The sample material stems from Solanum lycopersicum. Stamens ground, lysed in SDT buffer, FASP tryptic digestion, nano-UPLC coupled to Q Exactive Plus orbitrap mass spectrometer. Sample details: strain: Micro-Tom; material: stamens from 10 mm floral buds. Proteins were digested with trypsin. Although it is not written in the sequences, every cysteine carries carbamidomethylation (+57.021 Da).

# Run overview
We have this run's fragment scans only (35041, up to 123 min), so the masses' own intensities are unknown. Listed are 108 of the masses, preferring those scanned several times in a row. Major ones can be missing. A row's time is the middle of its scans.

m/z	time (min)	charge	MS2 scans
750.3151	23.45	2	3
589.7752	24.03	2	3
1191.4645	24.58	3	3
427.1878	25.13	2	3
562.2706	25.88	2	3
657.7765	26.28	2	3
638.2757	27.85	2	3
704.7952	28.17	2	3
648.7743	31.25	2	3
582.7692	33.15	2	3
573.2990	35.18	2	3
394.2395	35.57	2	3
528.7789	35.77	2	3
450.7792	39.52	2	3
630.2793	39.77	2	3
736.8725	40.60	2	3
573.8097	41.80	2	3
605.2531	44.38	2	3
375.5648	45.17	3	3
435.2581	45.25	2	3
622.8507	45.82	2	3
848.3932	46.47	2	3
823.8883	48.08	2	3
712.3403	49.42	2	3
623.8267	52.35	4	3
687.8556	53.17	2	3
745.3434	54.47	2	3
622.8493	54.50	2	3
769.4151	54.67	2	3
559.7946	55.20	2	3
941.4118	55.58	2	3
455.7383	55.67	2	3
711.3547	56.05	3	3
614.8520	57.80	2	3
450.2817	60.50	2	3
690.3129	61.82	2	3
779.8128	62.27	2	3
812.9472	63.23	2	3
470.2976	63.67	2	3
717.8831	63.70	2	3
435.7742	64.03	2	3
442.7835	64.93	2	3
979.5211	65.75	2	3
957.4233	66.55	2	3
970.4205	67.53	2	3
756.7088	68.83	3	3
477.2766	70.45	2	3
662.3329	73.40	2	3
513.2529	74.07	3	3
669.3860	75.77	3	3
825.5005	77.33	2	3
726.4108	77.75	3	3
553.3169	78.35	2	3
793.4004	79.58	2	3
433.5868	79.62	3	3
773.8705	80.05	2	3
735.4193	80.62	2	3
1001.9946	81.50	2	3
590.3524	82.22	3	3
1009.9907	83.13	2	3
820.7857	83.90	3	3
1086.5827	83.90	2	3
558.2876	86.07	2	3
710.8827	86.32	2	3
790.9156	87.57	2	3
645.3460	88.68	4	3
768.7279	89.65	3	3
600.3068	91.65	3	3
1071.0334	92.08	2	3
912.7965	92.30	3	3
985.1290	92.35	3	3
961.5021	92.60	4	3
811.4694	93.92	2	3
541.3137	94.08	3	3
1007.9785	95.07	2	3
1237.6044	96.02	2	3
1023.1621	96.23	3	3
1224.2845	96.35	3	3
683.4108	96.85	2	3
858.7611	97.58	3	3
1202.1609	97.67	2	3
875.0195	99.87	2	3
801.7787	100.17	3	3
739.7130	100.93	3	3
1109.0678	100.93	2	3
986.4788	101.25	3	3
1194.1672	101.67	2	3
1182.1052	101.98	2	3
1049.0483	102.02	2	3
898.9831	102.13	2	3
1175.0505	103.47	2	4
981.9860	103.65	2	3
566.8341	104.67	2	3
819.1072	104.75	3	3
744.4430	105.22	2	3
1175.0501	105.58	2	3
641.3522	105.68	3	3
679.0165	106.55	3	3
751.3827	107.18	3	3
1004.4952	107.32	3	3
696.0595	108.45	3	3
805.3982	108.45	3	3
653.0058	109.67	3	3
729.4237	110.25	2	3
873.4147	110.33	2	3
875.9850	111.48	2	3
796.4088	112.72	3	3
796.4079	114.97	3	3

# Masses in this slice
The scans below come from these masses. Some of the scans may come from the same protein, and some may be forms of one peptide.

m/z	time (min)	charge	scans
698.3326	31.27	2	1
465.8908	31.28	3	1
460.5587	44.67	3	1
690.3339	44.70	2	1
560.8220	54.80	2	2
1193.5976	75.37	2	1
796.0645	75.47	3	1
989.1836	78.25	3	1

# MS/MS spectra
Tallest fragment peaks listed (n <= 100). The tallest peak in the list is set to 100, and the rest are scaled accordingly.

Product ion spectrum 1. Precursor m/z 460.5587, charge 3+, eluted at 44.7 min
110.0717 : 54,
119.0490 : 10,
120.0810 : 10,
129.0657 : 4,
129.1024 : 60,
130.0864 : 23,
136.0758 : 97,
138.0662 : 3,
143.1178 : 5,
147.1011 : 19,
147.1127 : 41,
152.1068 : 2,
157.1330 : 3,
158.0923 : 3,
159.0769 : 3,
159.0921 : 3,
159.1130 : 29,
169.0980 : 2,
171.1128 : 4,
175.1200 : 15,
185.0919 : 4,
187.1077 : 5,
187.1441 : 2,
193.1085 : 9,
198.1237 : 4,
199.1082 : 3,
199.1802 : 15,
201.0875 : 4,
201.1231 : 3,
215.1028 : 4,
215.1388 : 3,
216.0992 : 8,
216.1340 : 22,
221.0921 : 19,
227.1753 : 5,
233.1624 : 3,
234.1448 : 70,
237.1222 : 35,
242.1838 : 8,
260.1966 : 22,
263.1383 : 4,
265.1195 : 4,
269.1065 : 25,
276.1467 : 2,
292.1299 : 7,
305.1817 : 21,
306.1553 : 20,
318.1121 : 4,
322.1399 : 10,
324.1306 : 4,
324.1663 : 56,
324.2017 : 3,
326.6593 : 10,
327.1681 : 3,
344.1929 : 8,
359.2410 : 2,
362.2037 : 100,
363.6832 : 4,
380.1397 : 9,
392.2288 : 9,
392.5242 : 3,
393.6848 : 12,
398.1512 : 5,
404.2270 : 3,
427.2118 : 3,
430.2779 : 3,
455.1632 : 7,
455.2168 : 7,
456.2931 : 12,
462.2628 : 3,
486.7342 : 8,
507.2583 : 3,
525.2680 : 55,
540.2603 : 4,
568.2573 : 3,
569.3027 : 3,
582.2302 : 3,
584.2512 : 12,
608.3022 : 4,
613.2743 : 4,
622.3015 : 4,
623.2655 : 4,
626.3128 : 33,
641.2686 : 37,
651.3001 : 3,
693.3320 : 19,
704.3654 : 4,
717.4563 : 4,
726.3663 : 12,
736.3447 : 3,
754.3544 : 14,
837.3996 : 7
Annotation: 147.1127 is y1, 234.1448 is y2, 305.1817 is y3, 362.2037 is y4, 525.2680 is y5, 263.1383 is y5++, 626.3128 is y6, 187.1077 is b2, 324.1663 is b3, 584.2512 is b5, 641.2686 is b6, 754.3544 is b7, 129.1024 is y1-H2O, 130.0864 is y1-NH3, 216.1340 is y2-H2O, 344.1929 is y4-H2O, 507.2583 is y5-H2O, 608.3022 is y6-H2O, 169.0980 is b2-H2O, 306.1553 is b3-H2O, 623.2655 is b6-H2O, 736.3447 is b7-H2O, 837.3996 is b8-H2O, 159.1130 is a2, 613.2743 is a6, 129.0657 is internal GA, 143.1178 is internal GL-CO, 159.0769 is internal AS, 171.1128 is internal GL, 187.1441 is internal LT-CO, 215.1388 is internal LT, 216.0992 is internal GAS, 221.0921 is internal YG, 237.1222 is internal TY-CO, 265.1195 is internal TY, 269.1065 is internal HM, 292.1299 is internal YGA, 318.1121 is internal MEG, 322.1399 is internal TYG, 380.1397 is internal HME-H2O, 398.1512 is internal HME, 110.0717 is immonium H, 136.0758 is immonium Y
Candidate sequences:
#1 SVHMEGLTYGASK	99%
Source protein: Ripening regulated protein DDTFR10 (DDTFR10, A0A3Q7I245)

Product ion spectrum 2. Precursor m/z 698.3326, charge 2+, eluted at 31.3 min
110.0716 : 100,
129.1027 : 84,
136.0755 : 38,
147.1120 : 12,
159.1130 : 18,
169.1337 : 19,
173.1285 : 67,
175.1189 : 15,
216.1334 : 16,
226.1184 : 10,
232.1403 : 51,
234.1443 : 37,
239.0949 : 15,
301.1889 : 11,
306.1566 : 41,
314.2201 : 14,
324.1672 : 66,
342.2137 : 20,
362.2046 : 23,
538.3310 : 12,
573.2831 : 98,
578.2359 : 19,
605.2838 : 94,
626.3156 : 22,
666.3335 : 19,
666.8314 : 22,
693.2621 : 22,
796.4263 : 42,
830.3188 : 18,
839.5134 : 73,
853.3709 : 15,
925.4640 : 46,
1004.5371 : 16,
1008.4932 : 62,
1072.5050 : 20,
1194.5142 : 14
Relative to scan 1, this peptide measures about 16.00 Da heavier. Recurring here: scan 1's b3, y1, y2, y4 and y6.
Annotation: 147.1120 is y1, 234.1443 is y2, 362.2046 is y4, 626.3156 is y6, 796.4263 is y8, 925.4640 is y9, 1072.5050 is y10, 605.2838 is y11++, 324.1672 is b3, 129.1027 is y1-H2O, 216.1334 is y2-H2O, 573.2831 is y11-CH4SO++, 306.1566 is b3-H2O, 159.1130 is a2, 666.3335 is precursor-CH4SO++, 110.0716 is immonium H, 136.0755 is immonium Y, 666.8314 is precursor-CH4SO++ 13C
Candidate sequences:
#1 SVHM(+15.99)EGLTYGASK	99%
Source protein: Ripening regulated protein DDTFR10 (DDTFR10, A0A3Q7I245)

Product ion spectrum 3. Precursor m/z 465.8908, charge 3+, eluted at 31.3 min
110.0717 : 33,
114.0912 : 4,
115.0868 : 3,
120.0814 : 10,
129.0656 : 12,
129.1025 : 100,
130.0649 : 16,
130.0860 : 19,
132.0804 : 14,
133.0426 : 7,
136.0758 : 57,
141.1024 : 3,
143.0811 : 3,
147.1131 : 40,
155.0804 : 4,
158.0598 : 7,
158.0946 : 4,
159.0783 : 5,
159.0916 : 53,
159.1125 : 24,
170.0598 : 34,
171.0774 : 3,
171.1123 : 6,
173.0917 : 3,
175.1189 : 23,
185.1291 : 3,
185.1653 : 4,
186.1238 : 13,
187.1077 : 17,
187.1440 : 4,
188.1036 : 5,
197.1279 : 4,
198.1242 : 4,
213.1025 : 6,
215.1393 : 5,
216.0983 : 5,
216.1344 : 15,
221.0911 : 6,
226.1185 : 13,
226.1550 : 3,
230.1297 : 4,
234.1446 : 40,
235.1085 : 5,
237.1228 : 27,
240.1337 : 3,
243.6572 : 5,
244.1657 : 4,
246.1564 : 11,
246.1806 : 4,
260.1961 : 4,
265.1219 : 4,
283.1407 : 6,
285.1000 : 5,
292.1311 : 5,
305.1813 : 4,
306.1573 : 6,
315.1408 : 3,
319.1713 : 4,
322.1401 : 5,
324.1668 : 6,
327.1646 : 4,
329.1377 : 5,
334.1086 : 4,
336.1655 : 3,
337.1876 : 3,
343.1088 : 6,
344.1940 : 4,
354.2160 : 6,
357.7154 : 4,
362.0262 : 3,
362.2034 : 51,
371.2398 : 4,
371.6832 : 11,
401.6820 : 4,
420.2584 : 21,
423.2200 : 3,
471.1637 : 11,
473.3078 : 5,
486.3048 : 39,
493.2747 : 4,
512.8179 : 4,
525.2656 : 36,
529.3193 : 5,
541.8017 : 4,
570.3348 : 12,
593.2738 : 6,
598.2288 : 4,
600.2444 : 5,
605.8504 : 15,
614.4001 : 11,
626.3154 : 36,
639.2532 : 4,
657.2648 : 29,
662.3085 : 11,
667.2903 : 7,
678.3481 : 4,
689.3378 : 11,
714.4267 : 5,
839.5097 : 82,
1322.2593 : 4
Same neutral mass as scan 2, in a different charge state and at about the same time. The peaks in common include scan 2's b3, y1, y2, y4 and y6.
Annotation: 147.1131 is y1, 234.1446 is y2, 305.1813 is y3, 362.2034 is y4, 525.2656 is y5, 626.3154 is y6, 187.1077 is b2, 324.1668 is b3, 600.2444 is b5, 657.2648 is b6, 329.1377 is b6++, 129.1025 is y1-H2O, 130.0860 is y1-NH3, 216.1344 is y2-H2O, 344.1940 is y4-H2O, 173.0917 is y4-NH3++, 306.1573 is b3-H2O, 639.2532 is b6-H2O, 159.1125 is a2, 216.0983 is internal GAS, 292.1311 is internal YGA, 322.1401 is internal TYG, 334.1086 is internal M(+15.99)EG, 471.1637 is internal HM(+15.99)EG, 110.0717 is immonium H, 136.0758 is immonium Y
Candidate sequences:
#1 SVHM(+15.99)EGLTYGASK	99%
Source protein: Ripening regulated protein DDTFR10 (DDTFR10, A0A3Q7I245)

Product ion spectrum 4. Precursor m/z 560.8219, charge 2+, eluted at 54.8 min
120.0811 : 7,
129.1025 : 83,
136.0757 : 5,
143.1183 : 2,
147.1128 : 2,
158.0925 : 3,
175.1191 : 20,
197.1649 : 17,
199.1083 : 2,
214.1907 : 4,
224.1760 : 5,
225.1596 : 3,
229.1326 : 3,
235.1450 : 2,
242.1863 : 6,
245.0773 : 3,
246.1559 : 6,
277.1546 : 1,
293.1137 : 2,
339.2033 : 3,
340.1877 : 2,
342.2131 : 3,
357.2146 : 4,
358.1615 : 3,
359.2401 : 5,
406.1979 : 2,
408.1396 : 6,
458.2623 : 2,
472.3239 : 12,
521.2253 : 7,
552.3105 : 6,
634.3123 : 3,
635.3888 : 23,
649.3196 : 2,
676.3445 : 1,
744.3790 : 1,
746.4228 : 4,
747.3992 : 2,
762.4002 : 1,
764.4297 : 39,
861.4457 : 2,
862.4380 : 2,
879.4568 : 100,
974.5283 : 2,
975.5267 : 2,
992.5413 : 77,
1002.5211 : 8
Annotation: 175.1191 is y1, 246.1559 is y2, 359.2401 is y3, 472.3239 is y4, 635.3888 is y5, 764.4297 is y6, 879.4568 is y7, 992.5413 is y8, 242.1863 is b2, 357.2146 is b3, 649.3196 is b5, 762.4002 is b6, 158.0925 is y1-NH3, 229.1326 is y2-NH3, 342.2131 is y3-NH3, 746.4228 is y6-H2O, 747.3992 is y6-NH3, 861.4457 is y7-H2O, 862.4380 is y7-NH3, 974.5283 is y8-H2O, 224.1760 is b2-H2O, 225.1596 is b2-NH3, 339.2033 is b3-H2O, 340.1877 is b3-NH3, 214.1907 is a2, 552.3105 is precursor-NH3++, 245.0773 is internal DE, 277.1546 is internal YL, 293.1137 is internal EY, 358.1615 is internal LDE, 406.1979 is internal EYL, 408.1396 is internal DEY, 521.2253 is internal LDEY, 136.0757 is immonium Y, 975.5267 is y8-H2O 13C
Candidate sequences:
#1 KLDEYLLAR	99%
Source protein: Ripening regulated protein DDTFR10 (DDTFR10, A0A3Q7I245)

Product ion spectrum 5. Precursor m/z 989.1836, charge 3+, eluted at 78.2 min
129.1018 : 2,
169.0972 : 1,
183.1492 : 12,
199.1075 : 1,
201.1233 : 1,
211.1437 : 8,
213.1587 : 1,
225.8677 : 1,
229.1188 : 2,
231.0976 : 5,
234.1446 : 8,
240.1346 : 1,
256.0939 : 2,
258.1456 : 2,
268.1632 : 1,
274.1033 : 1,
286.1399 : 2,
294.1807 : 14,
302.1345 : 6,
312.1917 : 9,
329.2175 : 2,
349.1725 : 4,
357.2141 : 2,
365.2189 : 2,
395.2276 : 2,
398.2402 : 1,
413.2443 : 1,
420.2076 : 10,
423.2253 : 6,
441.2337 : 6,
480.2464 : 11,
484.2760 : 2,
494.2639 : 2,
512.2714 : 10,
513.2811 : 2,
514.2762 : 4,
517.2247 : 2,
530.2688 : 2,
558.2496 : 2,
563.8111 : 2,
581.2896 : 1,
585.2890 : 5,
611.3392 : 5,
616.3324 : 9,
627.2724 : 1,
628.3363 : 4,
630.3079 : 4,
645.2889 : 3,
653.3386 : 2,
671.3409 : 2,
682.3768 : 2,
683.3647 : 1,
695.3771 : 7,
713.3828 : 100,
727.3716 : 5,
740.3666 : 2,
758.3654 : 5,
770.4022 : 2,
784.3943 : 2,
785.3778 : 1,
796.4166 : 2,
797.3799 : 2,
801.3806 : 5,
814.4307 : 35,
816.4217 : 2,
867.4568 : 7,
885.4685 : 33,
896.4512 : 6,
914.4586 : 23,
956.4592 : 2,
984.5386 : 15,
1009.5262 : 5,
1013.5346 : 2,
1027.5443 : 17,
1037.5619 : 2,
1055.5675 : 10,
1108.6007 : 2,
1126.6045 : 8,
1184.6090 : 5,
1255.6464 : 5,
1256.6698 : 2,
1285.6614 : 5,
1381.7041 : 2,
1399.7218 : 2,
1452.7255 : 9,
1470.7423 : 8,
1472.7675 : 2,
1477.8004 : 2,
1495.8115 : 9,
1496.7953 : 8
Annotation: 234.1446 is y2, 349.1725 is y3, 420.2076 is y4, 616.3324 is y6, 713.3828 is y7, 814.4307 is y8, 885.4685 is y9, 984.5386 is y10, 1055.5675 is y11, 1184.6090 is y12, 1285.6614 is y13, 1495.8115 is y15, 201.1233 is b2, 258.1456 is b3, 357.2141 is b4, 630.3079 is b7, 758.3654 is b9, 914.4586 is b11, 1027.5443 is b12, 1126.6045 is b13, 1255.6464 is b14, 1399.7218 is b16, 1470.7423 is b17, 129.1018 is y1-H2O, 695.3771 is y7-H2O, 796.4166 is y8-H2O, 867.4568 is y9-H2O, 1037.5619 is y11-H2O, 1477.8004 is y15-H2O, 240.1346 is b3-H2O, 740.3666 is b9-H2O, 797.3799 is b10-H2O, 896.4512 is b11-H2O, 1009.5262 is b12-H2O, 1108.6007 is b13-H2O, 1381.7041 is b16-H2O, 1452.7255 is b17-H2O, 329.2175 is a4, 169.0972 is internal AP, 183.1492 is internal PI-CO, 199.1075 is internal TP, 211.1437 is internal PI, 213.1587 is internal VI, 229.1188 is internal VE, 231.0976 is internal TE, 256.0939 is internal SGE-H2O, 268.1632 is internal PVA, 274.1033 is internal SGE, 286.1399 is internal VEG, 294.1807 is internal PPV, 302.1345 is internal TEA, 312.1917 is internal PIT, 365.2189 is internal PPVA, 395.2276 is internal TPPV, 441.2337 is internal PITE, 480.2464 is internal PPVAD, 512.2714 is internal PITEA, 611.3392 is internal PITEAV
Candidate sequences:
#1 ISGVSGEGAGVIVEGSAPITEAVATPPVADSK	99%
Source protein: Ripening regulated protein DDTFR10 (DDTFR10, A0A3Q7I245)

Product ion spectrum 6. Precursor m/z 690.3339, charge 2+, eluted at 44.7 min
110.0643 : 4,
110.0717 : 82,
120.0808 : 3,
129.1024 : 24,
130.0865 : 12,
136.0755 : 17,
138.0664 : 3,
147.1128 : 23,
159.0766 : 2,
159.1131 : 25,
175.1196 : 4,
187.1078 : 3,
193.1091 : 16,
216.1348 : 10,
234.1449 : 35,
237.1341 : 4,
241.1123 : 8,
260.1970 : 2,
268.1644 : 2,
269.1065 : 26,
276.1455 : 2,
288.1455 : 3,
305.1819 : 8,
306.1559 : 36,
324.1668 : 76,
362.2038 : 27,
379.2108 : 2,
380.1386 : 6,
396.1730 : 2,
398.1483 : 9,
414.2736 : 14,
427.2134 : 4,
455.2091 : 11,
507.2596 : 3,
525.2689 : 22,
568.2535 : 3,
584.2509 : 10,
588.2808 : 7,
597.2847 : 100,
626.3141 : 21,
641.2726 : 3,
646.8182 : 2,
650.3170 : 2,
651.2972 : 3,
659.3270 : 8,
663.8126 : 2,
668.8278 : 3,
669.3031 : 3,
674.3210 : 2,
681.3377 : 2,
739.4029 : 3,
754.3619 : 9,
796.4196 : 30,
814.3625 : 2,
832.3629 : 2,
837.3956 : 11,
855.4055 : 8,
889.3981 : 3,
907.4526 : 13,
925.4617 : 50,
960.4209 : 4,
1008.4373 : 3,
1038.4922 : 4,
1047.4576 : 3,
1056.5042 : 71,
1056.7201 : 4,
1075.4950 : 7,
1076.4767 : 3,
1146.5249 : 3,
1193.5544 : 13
The same neutral mass as scan 1, in a different charge state and at about the same time. Recurring here: that scan's b6, b7, y1, y2, y3, y4, y5 and y6.
Annotation: 147.1128 is y1, 234.1449 is y2, 305.1819 is y3, 362.2038 is y4, 525.2689 is y5, 626.3141 is y6, 739.4029 is y7, 796.4196 is y8, 925.4617 is y9, 1056.5042 is y10, 1193.5544 is y11, 597.2847 is y11++, 646.8182 is y12++, 187.1078 is b2, 324.1668 is b3, 455.2091 is b4, 584.2509 is b5, 641.2726 is b6, 754.3619 is b7, 855.4055 is b8, 1075.4950 is b10, 1146.5249 is b11, 129.1024 is y1-H2O, 130.0865 is y1-NH3, 216.1348 is y2-H2O, 507.2596 is y5-H2O, 907.4526 is y9-H2O, 1038.4922 is y10-H2O, 588.2808 is y11-H2O++, 306.1559 is b3-H2O, 837.3956 is b8-H2O, 159.1131 is a2, 427.2134 is a4, 159.0766 is internal AS, 237.1341 is internal VH, 241.1123 is internal HM-CO, 269.1065 is internal HM, 380.1386 is internal HME-H2O, 398.1483 is internal HME, 110.0717 is immonium H, 136.0755 is immonium Y
Candidate sequences:
#1 SVHMEGLTYGASK	99%
Source protein: Ripening regulated protein DDTFR10 (DDTFR10, A0A3Q7I245)

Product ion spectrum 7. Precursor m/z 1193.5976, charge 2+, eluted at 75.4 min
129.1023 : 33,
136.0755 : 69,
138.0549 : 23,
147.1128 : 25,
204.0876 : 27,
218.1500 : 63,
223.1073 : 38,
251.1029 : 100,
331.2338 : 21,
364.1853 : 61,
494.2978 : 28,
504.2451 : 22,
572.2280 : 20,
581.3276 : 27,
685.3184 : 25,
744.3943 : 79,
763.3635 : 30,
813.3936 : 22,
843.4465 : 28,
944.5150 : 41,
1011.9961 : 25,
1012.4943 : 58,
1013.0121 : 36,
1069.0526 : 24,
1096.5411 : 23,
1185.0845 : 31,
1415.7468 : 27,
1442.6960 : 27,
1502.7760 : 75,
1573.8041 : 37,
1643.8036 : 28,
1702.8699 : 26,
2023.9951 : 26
Annotation: 147.1128 is y1, 218.1500 is y2, 331.2338 is y3, 494.2978 is y4, 581.3276 is y5, 744.3943 is y6, 843.4465 is y7, 944.5150 is y8, 1415.7468 is y12, 1502.7760 is y13, 1573.8041 is y14, 1011.9961 is y18++, 251.1029 is b2, 364.1853 is b3, 685.3184 is b6, 813.3936 is b7, 1442.6960 is b13, 129.1023 is y1-H2O, 504.2451 is b5-H2O, 763.3635 is b14-H2O++, 223.1073 is a2, 1185.0845 is precursor-NH3++, 136.0755 is immonium Y, 1012.4943 is y18++ 13C
Candidate sequences:
#1 SYITGYQASKDDITVYSYLAK	99%
Source protein: Ripening regulated protein DDTFR10 (DDTFR10, A0A3Q7I245)

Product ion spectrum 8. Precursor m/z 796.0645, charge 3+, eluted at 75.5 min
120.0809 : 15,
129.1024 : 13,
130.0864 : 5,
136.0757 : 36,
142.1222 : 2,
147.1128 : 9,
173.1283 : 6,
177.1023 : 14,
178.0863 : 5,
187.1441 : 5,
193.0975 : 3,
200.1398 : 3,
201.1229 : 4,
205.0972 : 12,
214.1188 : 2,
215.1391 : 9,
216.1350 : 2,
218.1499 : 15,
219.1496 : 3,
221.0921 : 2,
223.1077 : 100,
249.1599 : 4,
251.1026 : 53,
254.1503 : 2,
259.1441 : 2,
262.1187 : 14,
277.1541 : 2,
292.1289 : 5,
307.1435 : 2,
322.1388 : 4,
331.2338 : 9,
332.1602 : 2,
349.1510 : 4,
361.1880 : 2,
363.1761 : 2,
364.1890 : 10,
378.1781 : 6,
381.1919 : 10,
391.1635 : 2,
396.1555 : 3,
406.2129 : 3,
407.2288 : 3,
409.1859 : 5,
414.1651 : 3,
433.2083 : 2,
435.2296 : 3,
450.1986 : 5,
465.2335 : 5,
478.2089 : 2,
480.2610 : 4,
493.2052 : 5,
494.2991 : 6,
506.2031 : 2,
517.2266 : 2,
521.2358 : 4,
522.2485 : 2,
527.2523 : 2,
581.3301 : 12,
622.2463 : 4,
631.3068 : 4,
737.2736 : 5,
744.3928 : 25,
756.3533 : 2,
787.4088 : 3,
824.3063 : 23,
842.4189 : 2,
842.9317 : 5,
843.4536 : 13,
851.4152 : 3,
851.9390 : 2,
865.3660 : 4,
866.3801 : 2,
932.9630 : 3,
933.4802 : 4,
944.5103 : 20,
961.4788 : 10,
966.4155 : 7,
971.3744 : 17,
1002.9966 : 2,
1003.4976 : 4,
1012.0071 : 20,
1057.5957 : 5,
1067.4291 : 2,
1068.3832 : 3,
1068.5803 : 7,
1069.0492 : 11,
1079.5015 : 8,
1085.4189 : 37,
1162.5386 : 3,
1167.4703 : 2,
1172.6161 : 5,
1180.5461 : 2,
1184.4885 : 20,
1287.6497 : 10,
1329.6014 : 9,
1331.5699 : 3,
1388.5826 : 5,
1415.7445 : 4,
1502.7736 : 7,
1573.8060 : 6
The same neutral mass as scan 7, at another charge and at about the same time. Recurring here: that scan's y5, y6, y7, y8, y12, y13, y14 and y18++.
Annotation: 147.1128 is y1, 218.1499 is y2, 331.2338 is y3, 494.2991 is y4, 581.3301 is y5, 744.3928 is y6, 843.4536 is y7, 944.5103 is y8, 1057.5957 is y9, 1172.6161 is y10, 1287.6497 is y11, 1415.7445 is y12, 1502.7736 is y13, 1573.8060 is y14, 787.4088 is y14++, 932.9630 is y16++, 961.4788 is y17++, 1012.0071 is y18++, 251.1026 is b2, 364.1890 is b3, 465.2335 is b4, 522.2485 is b5, 1329.6014 is b12, 129.1024 is y1-H2O, 130.0864 is y1-NH3, 200.1398 is y2-H2O, 201.1229 is y2-NH3, 842.9317 is y15-NH3++, 1002.9966 is y18-H2O++, 1003.4976 is y18-NH3++, 223.1077 is a2, 187.1441 is internal IT-CO, 193.0975 is internal GY-CO, 215.1391 is internal IT, 216.1350 is internal SK, 221.0921 is internal GY, 249.1599 is internal YI-CO, 277.1541 is internal YI, 292.1289 is internal YQ, 322.1388 is internal TGY, 349.1510 is internal GYQ, 396.1555 is internal YSY-H2O, 414.1651 is internal YSY, 450.1986 is internal TGYQ, 527.2523 is internal YSYL, 136.0757 is immonium Y
Candidate sequences:
#1 SYITGYQASKDDITVYSYLAK	99%
Source protein: Ripening regulated protein DDTFR10 (DDTFR10, A0A3Q7I245)
Likely interfering peptide: GFGFVNFSDEDCAK [z=2] - 205.0972 is b2, 262.1187 is b3, 378.1781 is y3, 409.1859 is b4, 493.2052 is y4, 622.2463 is y5, 737.2736 is y6, 824.3063 is y7, 971.3744 is y8, 1085.4189 is y9, 1184.4885 is y10, 1388.5826 is y12

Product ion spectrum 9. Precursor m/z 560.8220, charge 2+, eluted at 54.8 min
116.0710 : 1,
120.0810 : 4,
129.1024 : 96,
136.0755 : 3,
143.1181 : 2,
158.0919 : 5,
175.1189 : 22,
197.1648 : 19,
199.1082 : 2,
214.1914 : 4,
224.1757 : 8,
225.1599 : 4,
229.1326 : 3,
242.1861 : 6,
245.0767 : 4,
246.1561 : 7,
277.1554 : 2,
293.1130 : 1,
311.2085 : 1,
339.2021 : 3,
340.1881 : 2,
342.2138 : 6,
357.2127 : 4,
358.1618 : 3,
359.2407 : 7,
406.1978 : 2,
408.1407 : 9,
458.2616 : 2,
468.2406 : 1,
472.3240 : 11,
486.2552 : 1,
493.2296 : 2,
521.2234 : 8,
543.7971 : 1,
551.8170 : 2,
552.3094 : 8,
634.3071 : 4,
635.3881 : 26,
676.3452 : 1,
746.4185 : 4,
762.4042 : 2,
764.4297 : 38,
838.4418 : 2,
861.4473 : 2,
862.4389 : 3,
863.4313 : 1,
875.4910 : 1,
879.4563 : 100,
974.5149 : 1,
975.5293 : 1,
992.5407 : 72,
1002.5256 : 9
The same precursor as scan 4 and at about the same time. The peaks in common include scan 4's y1, y2, y3, y4, y5, y6, y7 and y8.
Annotation: 175.1189 is y1, 246.1561 is y2, 359.2407 is y3, 472.3240 is y4, 635.3881 is y5, 764.4297 is y6, 879.4563 is y7, 992.5407 is y8, 242.1861 is b2, 357.2127 is b3, 486.2552 is b4, 762.4042 is b6, 875.4910 is b7, 158.0919 is y1-NH3, 229.1326 is y2-NH3, 342.2138 is y3-NH3, 746.4185 is y6-H2O, 861.4473 is y7-H2O, 224.1757 is b2-H2O, 225.1599 is b2-NH3, 339.2021 is b3-H2O, 340.1881 is b3-NH3, 468.2406 is b4-H2O, 214.1914 is a2, 458.2616 is a4, 551.8170 is precursor-H2O++, 552.3094 is precursor-NH3++, 245.0767 is internal DE, 277.1554 is internal YL, 293.1130 is internal EY, 358.1618 is internal LDE, 406.1978 is internal EYL, 408.1407 is internal DEY, 521.2234 is internal LDEY, 136.0755 is immonium Y
Candidate sequences:
#1 KLDEYLLAR	99%
Source protein: Ripening regulated protein DDTFR10 (DDTFR10, A0A3Q7I245)

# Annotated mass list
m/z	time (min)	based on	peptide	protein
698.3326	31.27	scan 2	SVHM(+15.99)EGLTYGASK	DDTFR10
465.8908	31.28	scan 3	SVHM(+15.99)EGLTYGASK	DDTFR10
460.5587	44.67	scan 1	SVHMEGLTYGASK	DDTFR10
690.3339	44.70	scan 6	SVHMEGLTYGASK	DDTFR10
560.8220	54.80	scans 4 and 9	KLDEYLLAR	DDTFR10
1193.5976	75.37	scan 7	SYITGYQASKDDITVYSYLAK	DDTFR10
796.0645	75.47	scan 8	SYITGYQASKDDITVYSYLAK	DDTFR10
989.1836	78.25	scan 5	ISGVSGEGAGVIVEGSAPITEAVATPPVADSK	DDTFR10

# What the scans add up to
- Scans 1, 2, 3, 4, 5, 6, 7, 8 and 9: 4 peptides of Ripening regulated protein DDTFR10 (DDTFR10, A0A3Q7I245). These scans cover residues 16-45, 67-98 and 168-180 of its 232 residues.